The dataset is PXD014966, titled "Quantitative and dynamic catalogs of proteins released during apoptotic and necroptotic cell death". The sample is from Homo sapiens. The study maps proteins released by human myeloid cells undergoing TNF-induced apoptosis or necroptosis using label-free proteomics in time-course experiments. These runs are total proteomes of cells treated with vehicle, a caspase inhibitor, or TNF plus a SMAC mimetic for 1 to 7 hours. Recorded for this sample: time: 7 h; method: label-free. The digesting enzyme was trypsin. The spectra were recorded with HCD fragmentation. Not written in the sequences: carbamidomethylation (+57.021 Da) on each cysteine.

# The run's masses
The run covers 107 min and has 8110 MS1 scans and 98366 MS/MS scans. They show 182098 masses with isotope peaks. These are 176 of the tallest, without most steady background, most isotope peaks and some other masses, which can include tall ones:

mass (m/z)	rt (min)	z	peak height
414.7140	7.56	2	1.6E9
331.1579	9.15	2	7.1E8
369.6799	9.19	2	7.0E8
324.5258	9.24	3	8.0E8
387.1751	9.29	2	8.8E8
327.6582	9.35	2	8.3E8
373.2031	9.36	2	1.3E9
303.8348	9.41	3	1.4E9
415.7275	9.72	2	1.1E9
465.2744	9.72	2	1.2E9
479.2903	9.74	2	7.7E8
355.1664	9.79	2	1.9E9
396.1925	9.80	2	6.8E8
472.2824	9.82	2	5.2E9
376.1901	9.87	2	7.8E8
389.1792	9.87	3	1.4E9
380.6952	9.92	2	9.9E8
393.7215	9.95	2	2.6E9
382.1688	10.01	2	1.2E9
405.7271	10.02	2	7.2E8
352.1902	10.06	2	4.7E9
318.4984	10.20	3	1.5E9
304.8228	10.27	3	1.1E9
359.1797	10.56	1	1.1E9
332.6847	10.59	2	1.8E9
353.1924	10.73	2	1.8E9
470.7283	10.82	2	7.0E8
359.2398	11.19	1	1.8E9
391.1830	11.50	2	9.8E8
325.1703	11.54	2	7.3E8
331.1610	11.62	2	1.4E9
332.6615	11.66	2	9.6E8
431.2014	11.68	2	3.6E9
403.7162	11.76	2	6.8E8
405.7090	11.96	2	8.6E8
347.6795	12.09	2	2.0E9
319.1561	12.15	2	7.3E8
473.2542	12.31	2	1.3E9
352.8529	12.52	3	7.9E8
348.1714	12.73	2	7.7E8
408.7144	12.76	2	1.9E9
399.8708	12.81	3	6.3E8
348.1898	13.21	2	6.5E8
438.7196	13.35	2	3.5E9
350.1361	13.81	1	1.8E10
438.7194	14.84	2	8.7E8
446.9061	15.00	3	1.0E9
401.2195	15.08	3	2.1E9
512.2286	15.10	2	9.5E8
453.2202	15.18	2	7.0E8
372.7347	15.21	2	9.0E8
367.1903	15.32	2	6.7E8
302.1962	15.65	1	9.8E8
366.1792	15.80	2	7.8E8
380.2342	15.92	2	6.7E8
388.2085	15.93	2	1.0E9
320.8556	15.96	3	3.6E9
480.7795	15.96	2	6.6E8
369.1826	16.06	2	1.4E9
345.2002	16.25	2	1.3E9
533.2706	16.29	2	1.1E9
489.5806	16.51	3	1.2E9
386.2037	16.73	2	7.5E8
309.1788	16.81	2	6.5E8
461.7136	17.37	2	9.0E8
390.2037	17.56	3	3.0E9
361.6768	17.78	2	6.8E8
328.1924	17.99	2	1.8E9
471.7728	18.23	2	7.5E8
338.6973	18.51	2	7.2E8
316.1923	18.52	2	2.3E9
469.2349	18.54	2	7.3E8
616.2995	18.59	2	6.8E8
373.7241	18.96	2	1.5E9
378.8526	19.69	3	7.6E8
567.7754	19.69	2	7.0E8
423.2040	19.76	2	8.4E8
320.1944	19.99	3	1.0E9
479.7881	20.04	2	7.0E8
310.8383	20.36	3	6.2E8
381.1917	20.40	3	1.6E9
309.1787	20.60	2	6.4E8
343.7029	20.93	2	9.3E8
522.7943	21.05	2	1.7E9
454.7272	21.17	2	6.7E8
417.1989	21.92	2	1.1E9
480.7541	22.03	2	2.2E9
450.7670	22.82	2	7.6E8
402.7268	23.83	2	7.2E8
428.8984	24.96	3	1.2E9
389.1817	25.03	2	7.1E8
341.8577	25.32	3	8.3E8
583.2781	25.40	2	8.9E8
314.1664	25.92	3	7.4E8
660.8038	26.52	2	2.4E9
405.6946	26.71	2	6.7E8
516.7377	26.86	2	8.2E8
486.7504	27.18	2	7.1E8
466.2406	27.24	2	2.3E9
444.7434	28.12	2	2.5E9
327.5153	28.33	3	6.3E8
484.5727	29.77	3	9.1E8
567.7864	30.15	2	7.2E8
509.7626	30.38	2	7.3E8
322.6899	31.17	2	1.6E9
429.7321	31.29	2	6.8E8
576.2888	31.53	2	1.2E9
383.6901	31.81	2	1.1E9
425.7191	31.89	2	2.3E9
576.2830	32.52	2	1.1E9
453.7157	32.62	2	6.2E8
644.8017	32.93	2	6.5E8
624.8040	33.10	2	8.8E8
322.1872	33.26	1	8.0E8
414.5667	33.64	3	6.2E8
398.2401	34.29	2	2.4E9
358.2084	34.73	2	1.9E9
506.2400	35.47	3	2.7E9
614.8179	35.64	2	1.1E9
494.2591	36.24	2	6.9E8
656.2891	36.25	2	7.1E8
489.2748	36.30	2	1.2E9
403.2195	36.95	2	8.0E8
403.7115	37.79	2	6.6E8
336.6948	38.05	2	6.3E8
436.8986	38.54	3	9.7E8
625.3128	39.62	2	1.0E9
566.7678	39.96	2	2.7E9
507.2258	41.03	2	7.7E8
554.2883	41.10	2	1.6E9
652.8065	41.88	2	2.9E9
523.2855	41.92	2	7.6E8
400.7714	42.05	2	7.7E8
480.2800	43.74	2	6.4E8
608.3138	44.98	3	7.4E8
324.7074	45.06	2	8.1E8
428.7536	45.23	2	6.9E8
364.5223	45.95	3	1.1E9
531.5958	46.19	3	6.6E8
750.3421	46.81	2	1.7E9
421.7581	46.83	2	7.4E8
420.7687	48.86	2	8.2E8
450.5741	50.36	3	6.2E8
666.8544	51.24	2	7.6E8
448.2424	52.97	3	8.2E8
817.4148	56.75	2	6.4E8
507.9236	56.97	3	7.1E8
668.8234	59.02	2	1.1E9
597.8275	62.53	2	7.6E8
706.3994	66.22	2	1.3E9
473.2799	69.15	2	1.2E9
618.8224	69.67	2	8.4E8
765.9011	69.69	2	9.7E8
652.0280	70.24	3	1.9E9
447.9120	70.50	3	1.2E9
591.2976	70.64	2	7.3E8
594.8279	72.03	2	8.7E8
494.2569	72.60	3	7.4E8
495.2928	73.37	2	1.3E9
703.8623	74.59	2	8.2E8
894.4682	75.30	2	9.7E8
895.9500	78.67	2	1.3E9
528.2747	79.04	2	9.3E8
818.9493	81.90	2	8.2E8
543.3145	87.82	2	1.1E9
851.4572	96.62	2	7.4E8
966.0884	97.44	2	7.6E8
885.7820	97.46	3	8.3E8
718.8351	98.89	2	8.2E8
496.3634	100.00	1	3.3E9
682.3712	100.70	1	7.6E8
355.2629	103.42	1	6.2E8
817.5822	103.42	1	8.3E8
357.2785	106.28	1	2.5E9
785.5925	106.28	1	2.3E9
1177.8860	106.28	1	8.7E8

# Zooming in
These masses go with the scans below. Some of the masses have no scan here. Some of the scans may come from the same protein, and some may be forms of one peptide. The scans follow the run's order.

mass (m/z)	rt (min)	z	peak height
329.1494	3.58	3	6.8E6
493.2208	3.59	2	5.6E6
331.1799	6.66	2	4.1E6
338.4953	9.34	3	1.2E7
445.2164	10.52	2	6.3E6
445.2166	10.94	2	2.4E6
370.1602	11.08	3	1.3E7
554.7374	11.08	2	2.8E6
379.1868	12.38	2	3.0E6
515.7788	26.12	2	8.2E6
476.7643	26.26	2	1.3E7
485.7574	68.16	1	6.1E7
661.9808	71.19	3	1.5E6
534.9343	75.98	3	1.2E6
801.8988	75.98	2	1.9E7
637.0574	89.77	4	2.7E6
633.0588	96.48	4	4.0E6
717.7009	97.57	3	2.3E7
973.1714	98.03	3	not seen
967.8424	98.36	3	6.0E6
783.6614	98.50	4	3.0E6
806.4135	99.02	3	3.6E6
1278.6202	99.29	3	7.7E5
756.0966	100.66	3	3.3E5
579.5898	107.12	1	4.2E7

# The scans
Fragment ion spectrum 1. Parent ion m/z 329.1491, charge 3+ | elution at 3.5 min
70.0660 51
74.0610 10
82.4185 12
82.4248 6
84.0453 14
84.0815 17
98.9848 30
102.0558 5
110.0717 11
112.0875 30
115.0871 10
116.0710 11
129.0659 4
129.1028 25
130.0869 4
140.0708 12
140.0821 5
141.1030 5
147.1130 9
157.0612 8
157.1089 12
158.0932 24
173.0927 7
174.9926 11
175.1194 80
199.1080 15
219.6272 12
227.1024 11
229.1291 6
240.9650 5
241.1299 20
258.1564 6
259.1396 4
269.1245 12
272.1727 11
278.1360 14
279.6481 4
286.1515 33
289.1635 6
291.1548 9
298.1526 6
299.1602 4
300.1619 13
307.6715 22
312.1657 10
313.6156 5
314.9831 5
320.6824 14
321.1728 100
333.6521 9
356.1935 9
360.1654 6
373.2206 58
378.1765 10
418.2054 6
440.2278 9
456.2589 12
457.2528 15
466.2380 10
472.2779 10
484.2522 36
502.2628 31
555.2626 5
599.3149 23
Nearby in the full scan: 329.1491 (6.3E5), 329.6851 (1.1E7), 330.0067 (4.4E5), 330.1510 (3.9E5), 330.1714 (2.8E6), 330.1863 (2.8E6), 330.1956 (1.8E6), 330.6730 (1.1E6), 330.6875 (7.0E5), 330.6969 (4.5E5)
Peptide: ETAEHENR (98%)
Protein: Equilibrative nucleobase transporter 1 (SLC43A3, Q8NBI5)
Peak assignments: 175.1194 = y1+ +R; 289.1635 = y2+ +N; 418.2054 = y3+ +E; 555.2626 = y4+ +H; 278.1360 = y4++; 378.1765 = y6++ +AE; 157.1089 = y1-H2O+; 158.0932 = y1-NH3+; 333.6521 = y5-H2O++; 102.0558 = a1+; 74.0610 = immonium T; 84.0453 = immonium E-H2O; 110.0717 = immonium H; 112.0875 = immonium R-NH3

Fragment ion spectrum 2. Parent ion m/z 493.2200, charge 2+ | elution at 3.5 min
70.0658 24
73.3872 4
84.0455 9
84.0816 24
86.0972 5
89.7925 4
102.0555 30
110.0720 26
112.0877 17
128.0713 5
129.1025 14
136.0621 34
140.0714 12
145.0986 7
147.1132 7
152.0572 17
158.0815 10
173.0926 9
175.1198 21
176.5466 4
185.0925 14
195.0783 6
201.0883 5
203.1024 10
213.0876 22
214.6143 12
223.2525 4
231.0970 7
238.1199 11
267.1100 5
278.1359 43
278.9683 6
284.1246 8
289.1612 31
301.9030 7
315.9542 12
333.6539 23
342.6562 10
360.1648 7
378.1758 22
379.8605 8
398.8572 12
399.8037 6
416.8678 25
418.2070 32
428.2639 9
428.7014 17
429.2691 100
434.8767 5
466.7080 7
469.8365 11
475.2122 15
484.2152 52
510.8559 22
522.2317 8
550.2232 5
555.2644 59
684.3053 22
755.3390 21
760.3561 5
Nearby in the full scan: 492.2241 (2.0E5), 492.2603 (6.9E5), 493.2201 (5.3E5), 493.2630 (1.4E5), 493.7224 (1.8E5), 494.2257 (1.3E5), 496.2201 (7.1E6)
The same neutral mass as scan 1, in a different charge state and at about the same time. The peaks in common include scan 1's y1+, y2+, y3+, y4+, y4++ and y6++.
Peptide: ETAEHENR (99%)
Protein: Equilibrative nucleobase transporter 1 (SLC43A3, Q8NBI5)
Peak assignments: 175.1198 = y1+ +R; 289.1612 = y2+ +N; 418.2070 = y3+ +E; 555.2644 = y4+ +H; 278.1359 = y4++; 684.3053 = y5+ +E; 342.6562 = y5++; 755.3390 = y6+ +A; 378.1758 = y6++; 428.7014 = y7++ +T; 231.0970 = b2+ +ET; 333.6539 = y5-H2O++; 213.0876 = b2-H2O+; 284.1246 = b3-H2O+; 550.2232 = b5-H2O+; 102.0555 = a1+; 203.1024 = a2+; 484.2152 = prec-H2O++; 145.0986 = internal TA-CO; 173.0926 = internal TA; 201.0883 = internal AE; 267.1100 = internal EH; 84.0455 = immonium E-H2O; 110.0720 = immonium H; 112.0877 = immonium R-NH3

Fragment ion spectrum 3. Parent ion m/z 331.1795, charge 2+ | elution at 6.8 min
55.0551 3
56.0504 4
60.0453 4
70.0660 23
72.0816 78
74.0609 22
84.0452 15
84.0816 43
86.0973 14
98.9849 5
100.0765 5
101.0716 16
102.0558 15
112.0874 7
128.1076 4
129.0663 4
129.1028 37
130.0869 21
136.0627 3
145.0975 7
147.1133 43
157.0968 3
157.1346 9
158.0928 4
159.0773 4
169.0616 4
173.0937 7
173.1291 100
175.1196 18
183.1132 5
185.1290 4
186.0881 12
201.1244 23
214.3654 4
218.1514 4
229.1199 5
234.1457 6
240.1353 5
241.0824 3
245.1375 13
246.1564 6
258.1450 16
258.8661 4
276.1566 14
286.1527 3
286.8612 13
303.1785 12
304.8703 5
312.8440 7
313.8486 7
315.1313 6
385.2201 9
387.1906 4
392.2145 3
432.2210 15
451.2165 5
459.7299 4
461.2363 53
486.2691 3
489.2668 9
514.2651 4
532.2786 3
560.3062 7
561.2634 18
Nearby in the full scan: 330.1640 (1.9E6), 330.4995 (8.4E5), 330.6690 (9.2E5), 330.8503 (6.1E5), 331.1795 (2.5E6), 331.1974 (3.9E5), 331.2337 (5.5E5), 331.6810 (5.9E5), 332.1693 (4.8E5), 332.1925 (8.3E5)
Peptide: SLGEGAK (95%)
Protein: Rootletin (CROCC, Q5TZA2)
Peak assignments: 147.1133 = y1+ +K; 218.1514 = y2+ +A; 461.2363 = y5+ +GEG; 201.1244 = b2+ +SL; 258.1450 = b3+ +G; 387.1906 = b4+ +E; 129.1028 = y1-H2O+; 130.0869 = y1-NH3+; 183.1132 = b2-H2O+; 240.1353 = b3-H2O+; 60.0453 = a1+; 173.1291 = a2+; 315.1313 = internal GEGA; 84.0452 = immonium E-H2O; 84.0816 = immonium K-NH3; 86.0973 = immonium L/I; 102.0558 = immonium E

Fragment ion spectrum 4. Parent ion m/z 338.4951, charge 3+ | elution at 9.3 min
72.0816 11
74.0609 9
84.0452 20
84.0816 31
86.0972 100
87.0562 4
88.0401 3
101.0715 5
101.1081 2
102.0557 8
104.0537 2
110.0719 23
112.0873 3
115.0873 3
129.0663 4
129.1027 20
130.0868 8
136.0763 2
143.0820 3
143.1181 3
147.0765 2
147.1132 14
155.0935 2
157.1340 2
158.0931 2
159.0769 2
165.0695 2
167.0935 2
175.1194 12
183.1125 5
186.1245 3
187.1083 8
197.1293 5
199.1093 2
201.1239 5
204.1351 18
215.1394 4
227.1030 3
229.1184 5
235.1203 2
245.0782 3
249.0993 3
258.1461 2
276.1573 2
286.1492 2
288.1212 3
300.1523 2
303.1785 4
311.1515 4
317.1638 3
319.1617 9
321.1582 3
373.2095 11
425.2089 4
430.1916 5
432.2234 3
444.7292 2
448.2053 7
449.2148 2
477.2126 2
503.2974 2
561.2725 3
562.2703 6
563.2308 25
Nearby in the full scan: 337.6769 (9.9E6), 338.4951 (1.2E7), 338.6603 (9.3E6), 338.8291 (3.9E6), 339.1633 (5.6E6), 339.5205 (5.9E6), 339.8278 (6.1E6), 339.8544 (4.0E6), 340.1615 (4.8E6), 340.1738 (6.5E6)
Peptide: M(+15.99)QVEHPEK (70%); or anything else (30%)
Protein: Procollagen galactosyltransferase 1 (COLGALT1, Q8NBJ5), if the peptide is right
Peak assignments: 147.1132 = y1+ +K; 74.0609 = y1++; 276.1573 = y2+ +E; 373.2095 = y3+ +P; 187.1083 = y3++; 129.1027 = y1-H2O+; 130.0868 = y1-NH3+; 258.1461 = y2-H2O+; 311.1515 = y5-H2O++; 425.2089 = y7-NH3++; 317.1638 = prec-CH4SO+++; 72.0816 = immonium V; 84.0452 = immonium E-H2O; 84.0816 = immonium K-NH3; 101.0715 = immonium Q; 101.1081 = immonium K; 102.0557 = immonium E; 104.0537 = immonium M; 110.0719 = immonium H

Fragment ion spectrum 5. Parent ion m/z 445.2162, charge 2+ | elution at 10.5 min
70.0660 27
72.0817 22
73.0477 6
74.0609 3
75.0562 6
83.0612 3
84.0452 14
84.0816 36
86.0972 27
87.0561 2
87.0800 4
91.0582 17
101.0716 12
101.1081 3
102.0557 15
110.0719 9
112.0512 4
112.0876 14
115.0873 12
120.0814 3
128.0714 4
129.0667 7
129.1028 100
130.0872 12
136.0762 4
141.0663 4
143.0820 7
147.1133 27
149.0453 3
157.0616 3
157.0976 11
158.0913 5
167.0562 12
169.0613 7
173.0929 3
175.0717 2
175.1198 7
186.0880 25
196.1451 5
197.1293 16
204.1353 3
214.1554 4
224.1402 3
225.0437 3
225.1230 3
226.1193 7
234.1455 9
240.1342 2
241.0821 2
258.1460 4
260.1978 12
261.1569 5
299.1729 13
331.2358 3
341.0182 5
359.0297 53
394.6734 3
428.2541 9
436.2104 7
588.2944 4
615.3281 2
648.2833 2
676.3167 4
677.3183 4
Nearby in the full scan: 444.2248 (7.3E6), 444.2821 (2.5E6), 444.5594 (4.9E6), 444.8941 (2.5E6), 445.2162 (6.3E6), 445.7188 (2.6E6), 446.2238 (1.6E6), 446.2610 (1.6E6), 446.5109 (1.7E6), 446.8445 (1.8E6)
Peptide: QLEEENK (90%)
Protein: DNA polymerase epsilon subunit 2 (POLE2, P56282) (or a close relative)
Peak assignments: 147.1133 = y1+ +K; 261.1569 = y2+ +N; 648.2833 = y5+ +EEE; 129.1028 = y1-H2O+; 130.0872 = y1-NH3+; 224.1402 = b2-H2O+; 225.1230 = b2-NH3+; 101.0716 = a1+; 214.1554 = a2+; 436.2104 = prec-H2O++; 84.0452 = immonium E-H2O; 84.0816 = immonium K-NH3; 86.0972 = immonium L/I; 87.0561 = immonium N; 101.1081 = immonium K; 102.0557 = immonium E

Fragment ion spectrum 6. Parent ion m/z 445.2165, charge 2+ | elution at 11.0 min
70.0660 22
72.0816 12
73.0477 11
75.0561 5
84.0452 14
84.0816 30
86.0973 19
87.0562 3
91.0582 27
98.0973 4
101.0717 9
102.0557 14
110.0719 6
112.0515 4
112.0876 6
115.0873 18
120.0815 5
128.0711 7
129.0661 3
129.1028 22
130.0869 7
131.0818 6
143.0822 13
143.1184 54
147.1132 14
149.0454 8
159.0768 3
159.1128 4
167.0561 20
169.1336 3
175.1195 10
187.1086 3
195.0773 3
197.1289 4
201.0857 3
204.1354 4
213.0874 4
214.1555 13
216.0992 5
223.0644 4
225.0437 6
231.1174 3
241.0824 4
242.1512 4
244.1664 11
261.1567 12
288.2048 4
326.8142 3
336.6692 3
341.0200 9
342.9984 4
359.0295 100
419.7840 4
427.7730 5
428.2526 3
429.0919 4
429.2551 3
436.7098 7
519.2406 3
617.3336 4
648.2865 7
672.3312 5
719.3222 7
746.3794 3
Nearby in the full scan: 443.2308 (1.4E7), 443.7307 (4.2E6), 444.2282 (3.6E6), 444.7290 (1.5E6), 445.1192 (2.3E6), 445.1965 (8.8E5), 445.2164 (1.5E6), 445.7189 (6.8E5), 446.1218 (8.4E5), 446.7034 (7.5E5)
Same precursor as scan 5 and at about the same time. Shared peaks include scan 5's y1+, y2+ and y5+.
Peptide: QLEEENK (85%); or anything else (15%)
Protein: DNA polymerase epsilon subunit 2 (POLE2, P56282) (or a close relative)
Peak assignments: 147.1132 = y1+ +K; 261.1567 = y2+ +N; 519.2406 = y4+ +EE; 648.2865 = y5+ +E; 242.1512 = b2+ +QL; 129.1028 = y1-H2O+; 130.0869 = y1-NH3+; 101.0717 = a1+; 214.1555 = a2+; 436.7098 = prec-NH3++; 84.0452 = immonium E-H2O; 84.0816 = immonium K-NH3; 86.0973 = immonium L/I; 87.0562 = immonium N; 102.0557 = immonium E

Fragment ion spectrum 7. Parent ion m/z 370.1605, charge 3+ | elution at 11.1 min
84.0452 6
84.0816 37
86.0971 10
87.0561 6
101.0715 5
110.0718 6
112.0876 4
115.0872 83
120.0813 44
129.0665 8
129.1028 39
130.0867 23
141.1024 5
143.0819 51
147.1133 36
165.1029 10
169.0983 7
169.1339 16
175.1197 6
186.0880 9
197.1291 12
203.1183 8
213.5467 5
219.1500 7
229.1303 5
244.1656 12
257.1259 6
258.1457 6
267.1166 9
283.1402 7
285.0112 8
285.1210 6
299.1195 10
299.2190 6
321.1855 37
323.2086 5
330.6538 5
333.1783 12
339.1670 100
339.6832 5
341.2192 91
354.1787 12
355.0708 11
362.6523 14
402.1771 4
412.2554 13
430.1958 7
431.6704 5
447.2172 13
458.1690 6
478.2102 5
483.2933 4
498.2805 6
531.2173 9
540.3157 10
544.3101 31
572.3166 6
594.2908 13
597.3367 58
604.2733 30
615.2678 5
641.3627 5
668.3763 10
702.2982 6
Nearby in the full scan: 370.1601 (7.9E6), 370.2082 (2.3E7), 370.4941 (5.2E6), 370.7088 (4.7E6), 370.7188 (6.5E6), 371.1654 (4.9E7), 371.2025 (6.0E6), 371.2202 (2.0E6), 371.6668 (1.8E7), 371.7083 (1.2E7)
Peptide: VFCSHCGNK (90%)
Protein: RNA-binding protein NOB1 (NOB1, Q9ULX3)
Peak assignments: 147.1133 = y1+ +K; 478.2102 = y4+ +CGN; 615.2678 = y5+ +H; 702.2982 = y6+ +S; 431.6704 = y7++ +C; 129.1028 = y1-H2O+; 130.0867 = y1-NH3+; 219.1500 = a2+; 84.0816 = immonium K-NH3; 87.0561 = immonium N; 110.0718 = immonium H; 120.0813 = immonium F

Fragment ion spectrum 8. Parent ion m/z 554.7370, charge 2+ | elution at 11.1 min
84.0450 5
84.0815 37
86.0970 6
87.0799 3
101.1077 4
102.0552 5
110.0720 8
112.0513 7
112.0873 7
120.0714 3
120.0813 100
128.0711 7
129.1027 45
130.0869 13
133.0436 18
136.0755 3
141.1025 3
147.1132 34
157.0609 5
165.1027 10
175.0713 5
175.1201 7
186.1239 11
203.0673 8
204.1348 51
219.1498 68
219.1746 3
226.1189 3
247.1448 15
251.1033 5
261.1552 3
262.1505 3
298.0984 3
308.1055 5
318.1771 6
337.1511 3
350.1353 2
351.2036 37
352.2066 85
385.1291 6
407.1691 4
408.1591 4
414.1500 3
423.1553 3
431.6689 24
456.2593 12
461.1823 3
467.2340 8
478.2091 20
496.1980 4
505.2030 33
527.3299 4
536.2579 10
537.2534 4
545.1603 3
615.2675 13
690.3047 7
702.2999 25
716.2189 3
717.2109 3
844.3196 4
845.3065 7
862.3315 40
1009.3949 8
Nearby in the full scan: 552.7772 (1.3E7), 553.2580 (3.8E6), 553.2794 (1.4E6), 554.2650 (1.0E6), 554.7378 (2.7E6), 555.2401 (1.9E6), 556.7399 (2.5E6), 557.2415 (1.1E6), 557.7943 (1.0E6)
The same neutral mass as scan 7, at another charge and at about the same time. Shared peaks include that scan's y1+, y4+, y5+, y6+ and y7++.
Peptide: VFCSHCGNK (99%)
Protein: RNA-binding protein NOB1 (NOB1, Q9ULX3)
Peak assignments: 147.1132 = y1+ +K; 261.1552 = y2+ +N; 318.1771 = y3+ +G; 478.2091 = y4+ +C; 615.2675 = y5+ +H; 702.2999 = y6+ +S; 862.3315 = y7+ +C; 431.6689 = y7++; 1009.3949 = y8+ +F; 505.2030 = y8++; 247.1448 = b2+ +VF; 129.1027 = y1-H2O+; 130.0869 = y1-NH3+; 461.1823 = y4-NH3+; 844.3196 = y7-H2O+; 845.3065 = y7-NH3+; 423.1553 = y7-NH3++; 496.1980 = y8-H2O++; 219.1498 = a2+; 298.0984 = internal HC; 308.1055 = internal FC; 385.1291 = internal CSH; 545.1603 = internal CSHC; 84.0815 = immonium K-NH3; 101.1077 = immonium K; 110.0720 = immonium H; 120.0813 = immonium F; 133.0436 = immonium C(cam)

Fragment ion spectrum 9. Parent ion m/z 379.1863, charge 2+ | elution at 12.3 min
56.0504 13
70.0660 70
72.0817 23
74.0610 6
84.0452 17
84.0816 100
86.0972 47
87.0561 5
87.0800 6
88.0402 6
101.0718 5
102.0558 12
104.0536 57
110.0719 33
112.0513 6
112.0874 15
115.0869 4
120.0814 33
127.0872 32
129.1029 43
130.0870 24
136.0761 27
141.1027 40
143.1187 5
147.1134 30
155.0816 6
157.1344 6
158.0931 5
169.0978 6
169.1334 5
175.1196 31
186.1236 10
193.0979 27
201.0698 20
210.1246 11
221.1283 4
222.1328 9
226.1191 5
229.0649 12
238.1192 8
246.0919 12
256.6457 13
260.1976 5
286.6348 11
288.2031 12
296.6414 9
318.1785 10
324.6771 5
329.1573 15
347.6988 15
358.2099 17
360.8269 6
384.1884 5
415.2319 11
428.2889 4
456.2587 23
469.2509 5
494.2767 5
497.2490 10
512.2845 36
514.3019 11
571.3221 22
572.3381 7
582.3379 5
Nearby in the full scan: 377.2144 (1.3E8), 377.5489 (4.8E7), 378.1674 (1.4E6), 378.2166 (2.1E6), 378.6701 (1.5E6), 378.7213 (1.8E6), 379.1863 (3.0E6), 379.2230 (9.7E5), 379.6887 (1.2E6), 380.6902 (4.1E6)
Peptide: MNPGPGGK (95%)
Protein: Reduced folate transporter (SLC19A1, P41440)
Peak assignments: 147.1134 = y1+ +K; 358.2099 = y4+ +PGG; 415.2319 = y5+ +G; 512.2845 = y6+ +P; 256.6457 = y6++; 246.0919 = b2+ +MN; 129.1029 = y1-H2O+; 130.0870 = y1-NH3+; 186.1236 = y2-H2O+; 229.0649 = b2-NH3+; 70.0660 = immonium P; 84.0816 = immonium K-NH3; 87.0561 = immonium N; 104.0536 = immonium M

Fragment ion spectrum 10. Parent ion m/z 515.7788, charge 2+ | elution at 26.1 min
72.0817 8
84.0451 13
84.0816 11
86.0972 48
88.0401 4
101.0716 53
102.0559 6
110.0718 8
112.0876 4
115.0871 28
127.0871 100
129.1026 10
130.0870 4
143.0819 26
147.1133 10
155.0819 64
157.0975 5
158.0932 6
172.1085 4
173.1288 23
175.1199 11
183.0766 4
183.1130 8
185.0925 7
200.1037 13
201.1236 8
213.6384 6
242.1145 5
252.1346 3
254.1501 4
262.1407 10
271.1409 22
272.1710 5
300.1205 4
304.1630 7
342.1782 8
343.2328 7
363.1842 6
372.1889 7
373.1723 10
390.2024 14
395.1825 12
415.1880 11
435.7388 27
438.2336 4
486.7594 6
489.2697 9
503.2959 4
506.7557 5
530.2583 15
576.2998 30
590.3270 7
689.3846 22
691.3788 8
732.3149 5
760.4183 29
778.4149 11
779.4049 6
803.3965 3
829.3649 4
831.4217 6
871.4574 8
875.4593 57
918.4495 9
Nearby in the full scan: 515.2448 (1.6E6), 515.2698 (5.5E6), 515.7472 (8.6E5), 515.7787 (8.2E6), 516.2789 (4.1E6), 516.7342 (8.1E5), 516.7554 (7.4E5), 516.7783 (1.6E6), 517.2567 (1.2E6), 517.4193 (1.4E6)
Peptide: AAQALSVQDK (99%)
Protein: Reduced folate transporter (SLC19A1, P41440)
Peak assignments: 147.1133 = y1+ +K; 262.1407 = y2+ +D; 390.2024 = y3+ +Q; 489.2697 = y4+ +V; 576.2998 = y5+ +S; 689.3846 = y6+ +L; 760.4183 = y7+ +A; 143.0819 = b2+ +AA; 271.1409 = b3+ +Q; 342.1782 = b4+ +A; 129.1026 = y1-H2O+; 130.0870 = y1-NH3+; 372.1889 = y3-H2O+; 373.1723 = y3-NH3+; 871.4574 = y8-NH3+; 435.7388 = y8-H2O++; 438.2336 = b5-NH3+; 115.0871 = a2+; 72.0817 = immonium V; 84.0451 = immonium Q-NH3; 84.0816 = immonium K-NH3; 86.0972 = immonium L/I; 88.0401 = immonium D; 101.0716 = immonium Q

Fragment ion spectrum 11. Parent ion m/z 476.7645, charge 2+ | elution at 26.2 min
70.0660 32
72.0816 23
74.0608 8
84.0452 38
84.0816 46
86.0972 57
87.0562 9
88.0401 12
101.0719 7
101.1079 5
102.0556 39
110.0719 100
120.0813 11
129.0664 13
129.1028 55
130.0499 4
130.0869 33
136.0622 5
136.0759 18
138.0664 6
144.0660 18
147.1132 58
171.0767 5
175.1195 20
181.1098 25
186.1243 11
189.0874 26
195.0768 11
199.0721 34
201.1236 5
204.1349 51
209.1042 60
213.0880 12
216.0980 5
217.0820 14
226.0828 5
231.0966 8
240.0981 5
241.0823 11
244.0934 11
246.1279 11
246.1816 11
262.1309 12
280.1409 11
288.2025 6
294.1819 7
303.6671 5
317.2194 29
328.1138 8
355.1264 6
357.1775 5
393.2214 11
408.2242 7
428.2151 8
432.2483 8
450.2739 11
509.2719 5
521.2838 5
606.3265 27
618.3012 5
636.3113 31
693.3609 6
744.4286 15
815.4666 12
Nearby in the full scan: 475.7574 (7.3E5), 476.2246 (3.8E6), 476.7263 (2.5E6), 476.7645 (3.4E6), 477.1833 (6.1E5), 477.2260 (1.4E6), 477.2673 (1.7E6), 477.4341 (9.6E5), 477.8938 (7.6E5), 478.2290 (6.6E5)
Peptide: HAALQDIGK (99%)
Protein: RNA-binding protein NOB1 (NOB1, Q9ULX3)
Peak assignments: 147.1132 = y1+ +K; 204.1349 = y2+ +G; 317.2194 = y3+ +I; 432.2483 = y4+ +D; 744.4286 = y7+ +ALQ; 815.4666 = y8+ +A; 209.1042 = b2+ +HA; 280.1409 = b3+ +A; 393.2214 = b4+ +L; 521.2838 = b5+ +Q; 636.3113 = b6+ +D; 129.1028 = y1-H2O+; 130.0869 = y1-NH3+; 186.1243 = y2-H2O+; 262.1309 = b3-H2O+; 618.3012 = b6-H2O+; 181.1098 = a2+; 216.0980 = internal QD-CO; 244.0934 = internal QD; 357.1775 = internal LQD; 428.2151 = internal ALQD; 84.0452 = immonium Q-NH3; 84.0816 = immonium K-NH3; 86.0972 = immonium L/I; 88.0401 = immonium D; 101.0719 = immonium Q; 101.1079 = immonium K; 110.0719 = immonium H

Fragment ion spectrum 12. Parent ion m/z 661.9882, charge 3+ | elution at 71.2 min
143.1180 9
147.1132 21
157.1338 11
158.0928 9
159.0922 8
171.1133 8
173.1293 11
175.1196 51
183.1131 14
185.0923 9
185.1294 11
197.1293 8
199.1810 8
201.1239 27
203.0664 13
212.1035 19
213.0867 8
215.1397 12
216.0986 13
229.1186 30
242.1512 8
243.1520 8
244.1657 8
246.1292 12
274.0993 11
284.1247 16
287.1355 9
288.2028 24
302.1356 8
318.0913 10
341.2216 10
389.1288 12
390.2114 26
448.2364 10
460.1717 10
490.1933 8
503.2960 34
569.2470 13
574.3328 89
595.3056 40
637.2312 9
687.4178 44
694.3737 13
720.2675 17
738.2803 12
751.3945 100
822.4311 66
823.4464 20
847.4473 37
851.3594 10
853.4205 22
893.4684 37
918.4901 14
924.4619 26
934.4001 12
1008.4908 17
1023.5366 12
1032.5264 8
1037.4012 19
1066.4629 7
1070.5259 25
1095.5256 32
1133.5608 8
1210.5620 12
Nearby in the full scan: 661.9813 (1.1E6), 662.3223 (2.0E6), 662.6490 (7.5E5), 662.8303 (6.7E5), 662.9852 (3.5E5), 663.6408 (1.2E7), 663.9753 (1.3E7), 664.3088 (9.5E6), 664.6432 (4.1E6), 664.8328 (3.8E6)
Peptide: PNYDM(+15.99)TLTNACIALSQR (90%)
Protein: Leukotriene A-4 hydrolase (LTA4H, P09960)
Peak assignments: 175.1196 = y1+ +R; 390.2114 = y3+ +SQ; 503.2960 = y4+ +L; 574.3328 = y5+ +A; 687.4178 = y6+ +I; 847.4473 = y7+ +C; 918.4901 = y8+ +A; 1032.5264 = y9+ +N; 212.1035 = b2+ +PN; 490.1933 = b4+ +YD; 637.2312 = b5+ +M(+15.99); 738.2803 = b6+ +T; 851.3594 = b7+ +L; 1066.4629 = b9+ +TN; 158.0928 = y1-NH3+; 720.2675 = b6-H2O+; 934.4001 = b8-H2O+; 287.1355 = internal TNA

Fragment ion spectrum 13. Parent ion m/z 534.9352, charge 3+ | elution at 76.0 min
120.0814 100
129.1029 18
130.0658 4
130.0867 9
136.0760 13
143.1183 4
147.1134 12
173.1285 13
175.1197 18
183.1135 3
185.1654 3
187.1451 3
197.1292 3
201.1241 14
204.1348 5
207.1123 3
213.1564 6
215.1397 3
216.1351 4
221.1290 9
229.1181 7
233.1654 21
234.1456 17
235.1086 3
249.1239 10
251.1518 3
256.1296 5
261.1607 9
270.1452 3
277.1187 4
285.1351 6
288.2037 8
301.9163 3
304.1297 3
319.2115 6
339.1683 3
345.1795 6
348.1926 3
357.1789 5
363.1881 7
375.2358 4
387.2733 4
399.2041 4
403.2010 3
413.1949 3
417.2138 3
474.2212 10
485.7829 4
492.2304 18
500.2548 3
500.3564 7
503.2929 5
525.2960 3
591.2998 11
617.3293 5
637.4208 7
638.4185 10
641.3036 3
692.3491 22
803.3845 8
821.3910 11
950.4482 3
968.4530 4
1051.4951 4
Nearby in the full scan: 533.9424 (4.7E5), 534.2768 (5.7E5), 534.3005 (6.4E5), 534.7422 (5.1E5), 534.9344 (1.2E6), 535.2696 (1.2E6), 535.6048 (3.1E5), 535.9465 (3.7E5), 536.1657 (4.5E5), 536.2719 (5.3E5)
Peptide: LFSSVTFETVEESK (99%)
Protein: Exportin-5 (XPO5, Q9HAV4)
Peak assignments: 147.1134 = y1+ +K; 234.1456 = y2+ +S; 363.1881 = y3+ +E; 492.2304 = y4+ +E; 591.2998 = y5+ +V; 692.3491 = y6+ +T; 821.3910 = y7+ +E; 968.4530 = y8+ +F; 261.1607 = b2+ +LF; 348.1926 = b3+ +S; 129.1029 = y1-H2O+; 130.0867 = y1-NH3+; 216.1351 = y2-H2O+; 345.1795 = y3-H2O+; 474.2212 = y4-H2O+; 803.3845 = y7-H2O+; 950.4482 = y8-H2O+; 1051.4951 = y9-H2O+; 417.2138 = b4-H2O+; 617.3293 = b6-H2O+; 233.1654 = a2+; 173.1285 = internal VT-CO; 183.1135 = internal VT-H2O; 201.1241 = internal VT; 207.1123 = internal FS-CO; 221.1290 = internal TF-CO; 229.1181 = internal VE; 235.1086 = internal FS; 249.1239 = internal TF; 277.1187 = internal FE; 120.0814 = immonium F

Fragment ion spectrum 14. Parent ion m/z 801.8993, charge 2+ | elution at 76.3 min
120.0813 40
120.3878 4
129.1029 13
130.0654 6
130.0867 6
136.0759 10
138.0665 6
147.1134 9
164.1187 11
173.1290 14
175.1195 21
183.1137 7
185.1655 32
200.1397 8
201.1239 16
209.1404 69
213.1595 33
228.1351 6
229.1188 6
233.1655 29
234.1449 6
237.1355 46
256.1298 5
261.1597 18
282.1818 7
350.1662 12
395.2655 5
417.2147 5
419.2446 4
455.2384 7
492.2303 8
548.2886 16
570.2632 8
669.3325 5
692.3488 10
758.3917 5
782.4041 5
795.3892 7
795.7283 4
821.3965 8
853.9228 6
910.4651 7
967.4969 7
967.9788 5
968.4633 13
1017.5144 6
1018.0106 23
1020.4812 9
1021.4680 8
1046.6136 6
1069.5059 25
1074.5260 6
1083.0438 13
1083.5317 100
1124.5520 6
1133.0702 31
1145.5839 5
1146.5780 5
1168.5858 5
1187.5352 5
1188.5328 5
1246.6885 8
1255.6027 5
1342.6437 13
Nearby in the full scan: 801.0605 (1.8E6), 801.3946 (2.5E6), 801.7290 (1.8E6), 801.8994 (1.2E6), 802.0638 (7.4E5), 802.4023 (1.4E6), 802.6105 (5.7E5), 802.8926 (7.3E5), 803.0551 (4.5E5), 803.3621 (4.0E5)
The same neutral mass as scan 13, at another charge and at about the same time. The peaks in common include that scan's b2+, y1+, y2+, y4+, y6+, y7+ and y8+.
Peptide: LFSSVTFETVEESK (99%)
Protein: Exportin-5 (XPO5, Q9HAV4)
Peak assignments: 147.1134 = y1+ +K; 234.1449 = y2+ +S; 492.2303 = y4+ +EE; 692.3488 = y6+ +TV; 821.3965 = y7+ +E; 968.4633 = y8+ +F; 1069.5059 = y9+ +T; 1168.5858 = y10+ +V; 1255.6027 = y11+ +S; 1342.6437 = y12+ +S; 261.1597 = b2+ +LF; 782.4041 = b7+; 129.1029 = y1-H2O+; 130.0867 = y1-NH3+; 417.2147 = b4-H2O+; 233.1655 = a2+; 120.0813 = immonium F

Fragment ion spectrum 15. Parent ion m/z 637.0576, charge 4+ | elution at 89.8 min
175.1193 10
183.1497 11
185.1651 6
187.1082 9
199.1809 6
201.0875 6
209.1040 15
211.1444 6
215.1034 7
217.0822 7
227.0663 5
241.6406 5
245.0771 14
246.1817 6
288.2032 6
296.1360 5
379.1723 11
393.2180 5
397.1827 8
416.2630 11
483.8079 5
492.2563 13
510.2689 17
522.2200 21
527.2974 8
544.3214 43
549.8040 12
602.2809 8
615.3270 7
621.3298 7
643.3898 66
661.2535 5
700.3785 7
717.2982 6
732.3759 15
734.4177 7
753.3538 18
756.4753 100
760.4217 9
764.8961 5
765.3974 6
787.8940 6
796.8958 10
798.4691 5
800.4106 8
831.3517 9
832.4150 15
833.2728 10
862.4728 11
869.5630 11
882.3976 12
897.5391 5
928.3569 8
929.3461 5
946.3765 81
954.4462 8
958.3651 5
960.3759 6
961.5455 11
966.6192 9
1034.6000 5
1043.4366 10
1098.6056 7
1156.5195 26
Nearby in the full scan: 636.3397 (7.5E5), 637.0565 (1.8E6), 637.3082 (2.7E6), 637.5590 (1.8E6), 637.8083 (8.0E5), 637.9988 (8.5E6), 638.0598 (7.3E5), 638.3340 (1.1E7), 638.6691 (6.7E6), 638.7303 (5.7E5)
Peptide: AHSTLQDEAESFMHVQLEVM(+15.99)VK (99%)
Protein: Procollagen galactosyltransferase 1 (COLGALT1, Q8NBJ5)
Peak assignments: 246.1817 = y2+ +VK; 393.2180 = y3+ +M(+15.99); 621.3298 = y5+ +EV; 734.4177 = y6+ +L; 862.4728 = y7+ +Q; 961.5455 = y8+ +V; 1098.6056 = y9+ +H; 549.8040 = y9++; 615.3270 = y10++ +M; 732.3759 = y12++ +SF; 796.8958 = y13++ +E; 832.4150 = y14++ +A; 954.4462 = y16++ +DE; 209.1040 = b2+ +AH; 296.1360 = b3+ +S; 397.1827 = b4+ +T; 510.2689 = b5+ +L; 753.3538 = b7+ +QD; 882.3976 = b8+ +E; 798.4691 = y7-CH4SO+; 897.5391 = y8-CH4SO+; 1034.6000 = y9-CH4SO+; 700.3785 = y12-CH4SO++; 764.8961 = y13-CH4SO++; 787.8940 = y13-H2O++; 800.4106 = y14-CH4SO++; 379.1723 = b4-H2O+; 492.2563 = b5-H2O+; 765.3974 = y13-CH4SO++ isotope

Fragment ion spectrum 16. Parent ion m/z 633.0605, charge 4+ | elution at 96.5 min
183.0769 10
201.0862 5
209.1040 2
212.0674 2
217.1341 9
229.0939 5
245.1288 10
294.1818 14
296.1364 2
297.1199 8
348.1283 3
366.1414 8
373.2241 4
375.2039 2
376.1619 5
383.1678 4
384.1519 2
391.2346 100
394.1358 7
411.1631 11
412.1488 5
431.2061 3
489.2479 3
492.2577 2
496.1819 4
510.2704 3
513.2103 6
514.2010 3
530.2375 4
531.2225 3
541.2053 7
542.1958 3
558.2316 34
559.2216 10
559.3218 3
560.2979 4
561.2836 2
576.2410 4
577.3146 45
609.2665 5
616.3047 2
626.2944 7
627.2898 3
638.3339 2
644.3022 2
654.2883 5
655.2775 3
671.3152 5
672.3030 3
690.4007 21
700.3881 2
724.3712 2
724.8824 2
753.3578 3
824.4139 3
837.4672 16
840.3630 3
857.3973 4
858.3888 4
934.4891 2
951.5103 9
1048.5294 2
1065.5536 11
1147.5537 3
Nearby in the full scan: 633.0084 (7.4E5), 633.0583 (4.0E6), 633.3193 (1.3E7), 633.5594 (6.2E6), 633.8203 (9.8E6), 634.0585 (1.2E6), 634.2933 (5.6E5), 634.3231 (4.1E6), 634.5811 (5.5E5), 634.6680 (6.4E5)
Against scan 15, the neutral mass is about 15.99 Da lighter. The peaks in common include that scan's b2+, b3+, b5+ and b7+. Moved by the same mass, divided by the ion's charge: scan 15's y12++ to 724.3712, y14++ to 824.4139.
Peptide: AHSTLQDEAESFMHVQLEVMVK (90%)
Protein: Procollagen galactosyltransferase 1 (COLGALT1, Q8NBJ5)
Peak assignments: 724.3712 = y12++; 824.4139 = y14++ +AE; 209.1040 = b2+ +AH; 296.1364 = b3+ +S; 510.2704 = b5+ +TL; 638.3339 = b6+ +Q; 753.3578 = b7+ +D; 492.2577 = b5-H2O+; 576.2410 = b11-H2O++
Another precursor seems to contribute: EANNFLWPFK, 2+, precursor 633.32. Ions: 201.0862 = b2+; 294.1818 = y2+; 391.2346 = y3+; 577.3146 = y4+; 690.4007 = y5+; 837.4672 = y6+; 951.5103 = y7+; 1065.5536 = y8+

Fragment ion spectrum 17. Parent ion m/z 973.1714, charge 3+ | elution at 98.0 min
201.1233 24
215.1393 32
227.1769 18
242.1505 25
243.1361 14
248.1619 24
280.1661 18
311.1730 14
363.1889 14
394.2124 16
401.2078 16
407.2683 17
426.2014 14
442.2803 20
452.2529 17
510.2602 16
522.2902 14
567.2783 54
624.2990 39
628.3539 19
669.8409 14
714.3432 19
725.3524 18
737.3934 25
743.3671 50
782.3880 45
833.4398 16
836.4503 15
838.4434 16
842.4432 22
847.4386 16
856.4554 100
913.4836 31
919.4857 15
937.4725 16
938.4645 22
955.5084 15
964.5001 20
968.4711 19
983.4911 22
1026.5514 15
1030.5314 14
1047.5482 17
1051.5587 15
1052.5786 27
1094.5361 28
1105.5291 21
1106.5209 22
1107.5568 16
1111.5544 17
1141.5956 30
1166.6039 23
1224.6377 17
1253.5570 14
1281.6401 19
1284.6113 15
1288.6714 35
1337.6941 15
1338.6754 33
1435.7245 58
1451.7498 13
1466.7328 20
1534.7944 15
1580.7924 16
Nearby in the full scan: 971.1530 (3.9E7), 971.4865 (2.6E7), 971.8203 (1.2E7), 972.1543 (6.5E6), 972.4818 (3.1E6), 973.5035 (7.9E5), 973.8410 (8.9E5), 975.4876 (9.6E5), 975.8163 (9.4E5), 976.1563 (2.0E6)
Peptide: TLNREEIPVNDGIELLQM(+15.99)VLNFDTK (99%)
Protein: Exportin-5 (XPO5, Q9HAV4)
Peak assignments: 248.1619 = y2+ +TK; 363.1889 = y3+ +D; 510.2602 = y4+ +F; 624.2990 = y5+ +N; 737.3934 = y6+ +L; 836.4503 = y7+ +V; 983.4911 = y8+ +M(+15.99); 1111.5544 = y9+ +Q; 1224.6377 = y10+ +L; 1337.6941 = y11+ +L; 1466.7328 = y12+ +E; 215.1393 = b2+ +TL; 743.3671 = b6+; 856.4554 = b7+ +I; 1052.5786 = b9+ +PV; 1166.6039 = b10+ +N; 1281.6401 = b11+ +D; 1338.6754 = b12+ +G; 669.8409 = b12++; 1451.7498 = b13+ +I; 1580.7924 = b14+ +E; 847.4386 = b15++ +L; 919.4857 = y8-CH4SO+; 1047.5482 = y9-CH4SO+; 1094.5361 = y9-NH3+; 311.1730 = b3-H2O+; 725.3524 = b6-H2O+; 838.4434 = b7-H2O+; 782.3880 = b14-NH3++; 227.1769 = internal LL; 242.1505 = internal LQ; 243.1361 = internal EI; 426.2014 = internal PVND
Another precursor seems to contribute: VNPTVFFDIAVDGEPLGR, 2+, precursor 973.51. Ions: 442.2803 = y4+; 842.4432 = y8+; 1435.7245 = y13+; 1534.7944 = y14+

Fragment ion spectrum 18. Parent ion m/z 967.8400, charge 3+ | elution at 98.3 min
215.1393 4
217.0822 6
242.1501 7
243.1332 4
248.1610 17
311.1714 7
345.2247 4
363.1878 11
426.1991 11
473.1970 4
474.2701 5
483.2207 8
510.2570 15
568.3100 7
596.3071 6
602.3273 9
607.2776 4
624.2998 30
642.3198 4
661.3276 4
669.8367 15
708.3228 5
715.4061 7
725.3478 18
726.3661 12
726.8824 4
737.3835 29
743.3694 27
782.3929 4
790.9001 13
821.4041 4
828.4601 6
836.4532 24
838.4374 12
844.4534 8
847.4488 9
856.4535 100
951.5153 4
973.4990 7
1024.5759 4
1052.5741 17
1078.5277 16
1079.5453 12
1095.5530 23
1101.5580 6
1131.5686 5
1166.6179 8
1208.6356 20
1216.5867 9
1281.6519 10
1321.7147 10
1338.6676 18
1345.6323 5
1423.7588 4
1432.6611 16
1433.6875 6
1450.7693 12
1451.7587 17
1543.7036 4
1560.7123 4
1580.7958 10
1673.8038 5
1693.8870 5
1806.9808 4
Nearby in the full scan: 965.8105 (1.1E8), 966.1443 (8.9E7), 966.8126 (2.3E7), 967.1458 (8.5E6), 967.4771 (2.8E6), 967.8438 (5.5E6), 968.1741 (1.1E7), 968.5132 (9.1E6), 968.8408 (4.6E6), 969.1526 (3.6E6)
Compared with scan 17, the neutral mass is about 15.99 Da lighter. The peaks in common include that scan's b14+, b15++, y2+, y3+, y4+, y5+, y6+ and y7+. Moved by the same mass: that scan's y9+ to 1095.5530, y10+ to 1208.6356, y11+ to 1321.7147, y12+ to 1450.7693.
Peptide: TLNREEIPVNDGIELLQMVLNFDTK (99%)
Protein: Exportin-5 (XPO5, Q9HAV4)
Peak assignments: 248.1610 = y2+ +TK; 363.1878 = y3+ +D; 510.2570 = y4+ +F; 624.2998 = y5+ +N; 737.3835 = y6+ +L; 836.4532 = y7+ +V; 1095.5530 = y9+ +QM; 1208.6356 = y10+ +L; 1321.7147 = y11+ +L; 1450.7693 = y12+ +E; 215.1393 = b2+ +TL; 743.3694 = b6+; 856.4535 = b7+ +I; 1052.5741 = b9+ +PV; 1166.6179 = b10+ +N; 1281.6519 = b11+ +D; 1338.6676 = b12+ +G; 669.8367 = b12++; 1451.7587 = b13+ +I; 1580.7958 = b14+ +E; 790.9001 = b14++; 1693.8870 = b15+ +L; 847.4488 = b15++; 607.2776 = y5-NH3+; 1078.5277 = y9-NH3+; 311.1714 = b3-H2O+; 838.4374 = b7-H2O+; 661.3276 = b12-NH3++; 782.3929 = b14-NH3++; 828.4601 = a7+; 1024.5759 = a9+; 1423.7588 = a13+; 217.0822 = internal DT; 242.1501 = internal LQ; 243.1332 = internal EI; 426.1991 = internal PVND; 474.2701 = internal VLNF; 483.2207 = internal PVNDG; 596.3071 = internal PVNDGI

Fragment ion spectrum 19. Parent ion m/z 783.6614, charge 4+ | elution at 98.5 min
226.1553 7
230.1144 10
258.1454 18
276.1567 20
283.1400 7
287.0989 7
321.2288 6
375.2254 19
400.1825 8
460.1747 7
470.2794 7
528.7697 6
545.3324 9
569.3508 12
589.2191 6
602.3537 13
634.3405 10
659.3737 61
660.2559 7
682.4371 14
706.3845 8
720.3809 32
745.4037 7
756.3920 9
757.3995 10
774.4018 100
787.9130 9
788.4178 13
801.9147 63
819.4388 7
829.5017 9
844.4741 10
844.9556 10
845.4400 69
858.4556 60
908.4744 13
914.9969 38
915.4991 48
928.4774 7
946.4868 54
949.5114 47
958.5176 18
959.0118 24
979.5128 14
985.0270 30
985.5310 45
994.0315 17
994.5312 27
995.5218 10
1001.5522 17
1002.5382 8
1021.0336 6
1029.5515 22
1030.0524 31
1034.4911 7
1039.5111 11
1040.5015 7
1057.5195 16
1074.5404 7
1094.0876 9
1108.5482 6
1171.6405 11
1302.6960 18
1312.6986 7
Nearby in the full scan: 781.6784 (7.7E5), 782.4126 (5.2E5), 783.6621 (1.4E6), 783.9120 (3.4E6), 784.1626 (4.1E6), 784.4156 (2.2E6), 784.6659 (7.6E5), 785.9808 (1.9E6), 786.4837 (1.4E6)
Peptide: KPLMVLFGDVAMHYILSAAQTADGGGLVEK (99%)
Protein: Exportin-5 (XPO5, Q9HAV4)
Peak assignments: 276.1567 = y2+ +EK; 375.2254 = y3+ +V; 545.3324 = y5+ +GL; 602.3537 = y6+ +G; 659.3737 = y7+ +G; 774.4018 = y8+ +D; 845.4400 = y9+ +A; 946.4868 = y10+ +T; 1074.5404 = y11+ +Q; 226.1553 = b2+ +KP; 470.2794 = b4+ +LM; 569.3508 = b5+ +V; 682.4371 = b6+ +L; 829.5017 = b7+ +F; 1001.5522 = b9+ +GD; 1302.6960 = b12+ +VAM; 720.3809 = b13++ +H; 801.9147 = b14++ +Y; 858.4556 = b15++ +I; 914.9969 = b16++ +L; 958.5176 = b17++ +S; 994.0315 = b18++ +A; 1029.5515 = b19++ +A; 258.1454 = y2-H2O+; 756.3920 = y8-H2O+; 928.4774 = y10-H2O+; 1057.5195 = y11-NH3+; 528.7697 = y11-H2O++; 321.2288 = b3-H2O+; 949.5114 = b17-H2O++; 985.0270 = b18-H2O++; 985.5310 = b18-NH3++; 1021.0336 = b19-NH3++; 230.1144 = internal QT; 287.0989 = internal DGGG; 915.4991 = b16++ isotope; 959.0118 = b17++ isotope; 994.5312 = b18++ isotope; 1030.0524 = b19++ isotope

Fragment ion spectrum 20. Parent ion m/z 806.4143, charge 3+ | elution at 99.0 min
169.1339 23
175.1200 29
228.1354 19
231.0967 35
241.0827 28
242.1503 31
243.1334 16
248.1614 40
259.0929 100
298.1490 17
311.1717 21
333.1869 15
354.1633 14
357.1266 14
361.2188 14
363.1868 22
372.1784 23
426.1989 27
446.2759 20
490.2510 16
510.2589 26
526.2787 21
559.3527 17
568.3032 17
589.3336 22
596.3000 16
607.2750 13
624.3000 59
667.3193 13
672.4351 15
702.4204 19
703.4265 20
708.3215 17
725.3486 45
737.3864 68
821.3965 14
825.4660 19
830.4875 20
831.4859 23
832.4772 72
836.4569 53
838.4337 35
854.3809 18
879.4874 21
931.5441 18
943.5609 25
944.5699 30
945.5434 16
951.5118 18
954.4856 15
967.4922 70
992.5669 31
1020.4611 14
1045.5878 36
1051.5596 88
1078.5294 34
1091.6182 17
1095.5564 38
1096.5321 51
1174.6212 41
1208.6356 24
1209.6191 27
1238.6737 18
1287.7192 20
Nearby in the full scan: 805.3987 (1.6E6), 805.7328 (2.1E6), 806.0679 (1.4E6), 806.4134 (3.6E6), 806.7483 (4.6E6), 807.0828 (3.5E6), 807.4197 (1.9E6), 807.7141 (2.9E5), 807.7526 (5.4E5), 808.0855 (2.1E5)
Against scan 18, this peptide measures about 484.28 Da lighter. Recurring here: scan 18's y2+, y3+, y4+, y5+, y6+, y7+, y9+ and y10+. Moved by the same mass: that scan's b6+ to 259.0929 (b2+ here), b7+ to 372.1784 (b3+ here), b9+ to 568.3032 (b5+ here), b12+ to 854.3809 (b8+ here), b13+ to 967.4922 (b9+ here).
Peptide: EEIPVNDGIELLQMVLNFDTK (99%)
Protein: Exportin-5 (XPO5, Q9HAV4)
Peak assignments: 248.1614 = y2+ +TK; 363.1868 = y3+ +D; 510.2589 = y4+ +F; 624.3000 = y5+ +N; 737.3864 = y6+ +L; 836.4569 = y7+ +V; 1095.5564 = y9+ +QM; 1208.6356 = y10+ +L; 259.0929 = b2+ +EE; 372.1784 = b3+ +I; 568.3032 = b5+ +PV; 854.3809 = b8+ +NDG; 967.4922 = b9+ +I; 1096.5321 = b10+ +E; 1209.6191 = b11+ +L; 607.2750 = y5-NH3+; 1078.5294 = y9-NH3+; 596.3000 = y10-NH3++; 241.0827 = b2-H2O+; 354.1633 = b3-H2O+; 231.0967 = a2+; 228.1354 = internal LN; 242.1503 = internal LQ; 243.1334 = internal EI; 311.1717 = internal PVN; 426.1989 = internal PVND

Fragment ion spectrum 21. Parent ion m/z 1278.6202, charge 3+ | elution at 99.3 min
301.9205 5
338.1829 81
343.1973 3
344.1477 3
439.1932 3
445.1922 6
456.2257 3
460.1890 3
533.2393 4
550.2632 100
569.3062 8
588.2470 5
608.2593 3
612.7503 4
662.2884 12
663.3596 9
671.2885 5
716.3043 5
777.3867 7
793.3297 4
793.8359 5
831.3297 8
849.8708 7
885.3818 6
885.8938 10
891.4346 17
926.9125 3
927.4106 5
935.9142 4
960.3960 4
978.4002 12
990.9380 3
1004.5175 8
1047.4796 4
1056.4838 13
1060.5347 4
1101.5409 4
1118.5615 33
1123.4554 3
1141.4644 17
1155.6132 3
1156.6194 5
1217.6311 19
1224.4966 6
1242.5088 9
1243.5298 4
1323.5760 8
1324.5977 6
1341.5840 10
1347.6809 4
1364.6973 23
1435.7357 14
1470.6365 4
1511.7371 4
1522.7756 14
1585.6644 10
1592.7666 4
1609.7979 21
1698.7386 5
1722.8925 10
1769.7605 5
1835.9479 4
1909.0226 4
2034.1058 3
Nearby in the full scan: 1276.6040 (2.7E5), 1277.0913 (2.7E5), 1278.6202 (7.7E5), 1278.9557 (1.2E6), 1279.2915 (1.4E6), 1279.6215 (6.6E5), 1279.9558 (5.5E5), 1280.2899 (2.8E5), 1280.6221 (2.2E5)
Peptide: AGPSM(+15.99)QQDFYTVEDLATQLLSSAFVNLNNIPDYR (99%)
Protein: Exportin-5 (XPO5, Q9HAV4)
Peak assignments: 338.1829 = y2+ +YR; 550.2632 = y4+ +PD; 777.3867 = y6+ +NI; 891.4346 = y7+ +N; 1004.5175 = y8+ +L; 1118.5615 = y9+ +N; 1217.6311 = y10+ +V; 1364.6973 = y11+ +F; 1435.7357 = y12+ +A; 1522.7756 = y13+ +S; 1609.7979 = y14+ +S; 1722.8925 = y15+ +L; 1835.9479 = y16+ +L; 460.1890 = b5+; 588.2470 = b6+ +Q; 716.3043 = b7+ +Q; 831.3297 = b8+ +D; 978.4002 = b9+ +F; 1141.4644 = b10+ +Y; 1242.5088 = b11+ +T; 1341.5840 = b12+ +V; 1470.6365 = b13+ +E; 1585.6644 = b14+ +D; 1698.7386 = b15+ +L; 1769.7605 = b16+ +A; 533.2393 = y4-NH3+; 1101.5409 = y9-NH3+; 1347.6809 = y11-NH3+; 1592.7666 = y14-NH3+; 960.3960 = b9-H2O+; 1123.4554 = b10-H2O+; 1224.4966 = b11-H2O+; 1323.5760 = b12-H2O+; 343.1973 = internal TQL; 344.1477 = internal VED; 445.1922 = internal TVED

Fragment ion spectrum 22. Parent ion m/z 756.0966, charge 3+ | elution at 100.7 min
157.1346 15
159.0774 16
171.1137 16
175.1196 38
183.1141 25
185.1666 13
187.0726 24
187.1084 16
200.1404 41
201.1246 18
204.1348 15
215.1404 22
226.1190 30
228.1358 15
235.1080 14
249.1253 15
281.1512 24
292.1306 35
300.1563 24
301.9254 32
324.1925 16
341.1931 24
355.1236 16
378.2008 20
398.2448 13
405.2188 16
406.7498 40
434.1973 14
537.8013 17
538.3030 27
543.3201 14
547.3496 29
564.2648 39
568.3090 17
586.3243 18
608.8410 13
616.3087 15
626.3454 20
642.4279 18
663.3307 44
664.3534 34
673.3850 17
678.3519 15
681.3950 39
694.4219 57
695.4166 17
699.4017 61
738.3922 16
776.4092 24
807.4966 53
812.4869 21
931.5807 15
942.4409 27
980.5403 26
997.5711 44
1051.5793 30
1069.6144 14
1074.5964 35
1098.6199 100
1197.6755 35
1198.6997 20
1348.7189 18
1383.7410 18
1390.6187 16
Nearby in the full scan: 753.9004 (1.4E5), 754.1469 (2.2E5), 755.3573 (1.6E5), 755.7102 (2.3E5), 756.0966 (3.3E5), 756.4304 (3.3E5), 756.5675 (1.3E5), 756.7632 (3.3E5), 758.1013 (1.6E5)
Peptide: QVLSGTLLADAVTW(+3.99)LFTSVLK (90%)
Protein: Exportin-5 (XPO5, Q9HAV4)
Peak assignments: 547.3496 = y5+; 694.4219 = y6+ +F; 807.4966 = y7+ +L; 997.5711 = y8+ +W(+3.99); 1098.6199 = y9+ +T; 1197.6755 = y10+ +V; 1383.7410 = y12+ +DA; 1069.6144 = y20++; 228.1358 = b2+ +QV; 586.3243 = b6+; 699.4017 = b7+ +L; 812.4869 = b8+ +L; 215.1404 = y4-NH3++; 626.3454 = y11-NH3++; 324.1925 = b3-NH3+; 568.3090 = b6-H2O+; 681.3950 = b7-H2O+; 980.5403 = b10-H2O+; 1051.5793 = b11-H2O+; 200.1404 = a2+; 159.0774 = internal GT; 171.1137 = internal AV; 183.1141 = internal LS-H2O; 187.0726 = internal AD; 187.1084 = internal SV; 201.1246 = internal LS; 249.1253 = internal FT; 292.1306 = internal TW(+3.99); 300.1563 = internal LAD

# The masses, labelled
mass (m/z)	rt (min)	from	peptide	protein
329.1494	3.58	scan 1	ETAEHENR	SLC43A3
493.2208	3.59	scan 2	ETAEHENR	SLC43A3
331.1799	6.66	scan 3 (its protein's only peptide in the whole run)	SLGEGAK	CROCC (rests on one peptide)
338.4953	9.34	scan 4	M(+15.99)QVEHPEK (uncertain)	COLGALT1, if the peptide is right
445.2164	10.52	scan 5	QLEEENK	POLE2 (or a close relative)
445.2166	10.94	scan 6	QLEEENK	POLE2 (or a close relative)
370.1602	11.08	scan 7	VFCSHCGNK	NOB1
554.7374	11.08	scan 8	VFCSHCGNK	NOB1
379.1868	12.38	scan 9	MNPGPGGK	SLC19A1
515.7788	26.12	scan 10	AAQALSVQDK	SLC19A1
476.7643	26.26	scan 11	HAALQDIGK	NOB1
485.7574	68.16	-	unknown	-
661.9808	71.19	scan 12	PNYDM(+15.99)TLTNACIALSQR	LTA4H
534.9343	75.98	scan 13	LFSSVTFETVEESK	XPO5
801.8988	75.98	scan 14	LFSSVTFETVEESK	XPO5
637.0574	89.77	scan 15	AHSTLQDEAESFMHVQLEVM(+15.99)VK	COLGALT1
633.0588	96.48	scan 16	AHSTLQDEAESFMHVQLEVMVK	COLGALT1
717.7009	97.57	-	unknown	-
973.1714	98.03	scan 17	TLNREEIPVNDGIELLQM(+15.99)VLNFDTK	XPO5
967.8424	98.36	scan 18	TLNREEIPVNDGIELLQMVLNFDTK	XPO5
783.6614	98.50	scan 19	KPLMVLFGDVAMHYILSAAQTADGGGLVEK	XPO5
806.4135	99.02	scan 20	EEIPVNDGIELLQMVLNFDTK	XPO5
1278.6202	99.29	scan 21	AGPSM(+15.99)QQDFYTVEDLATQLLSSAFVNLNNIPDYR	XPO5
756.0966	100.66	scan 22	QVLSGTLLADAVTW(+3.99)LFTSVLK	XPO5
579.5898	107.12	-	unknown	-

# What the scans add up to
- Scans 7, 8 and 11: 2 peptides of RNA-binding protein NOB1 (NOB1, Q9ULX3). These scans cover residues 17-25 and 283-291 of its 412 residues.
- Scans 9 and 10: 2 peptides of Reduced folate transporter (SLC19A1, P41440). These scans cover residues 230-237 and 480-489 of its 591 residues.
- Scans 13, 14, 17, 18, 19, 20, 21 and 22: 6 peptides of Exportin-5 (XPO5, Q9HAV4). These scans cover residues 285-314, 520-544, 577-590, 854-887 and 1058-1078 of its 1204 residues.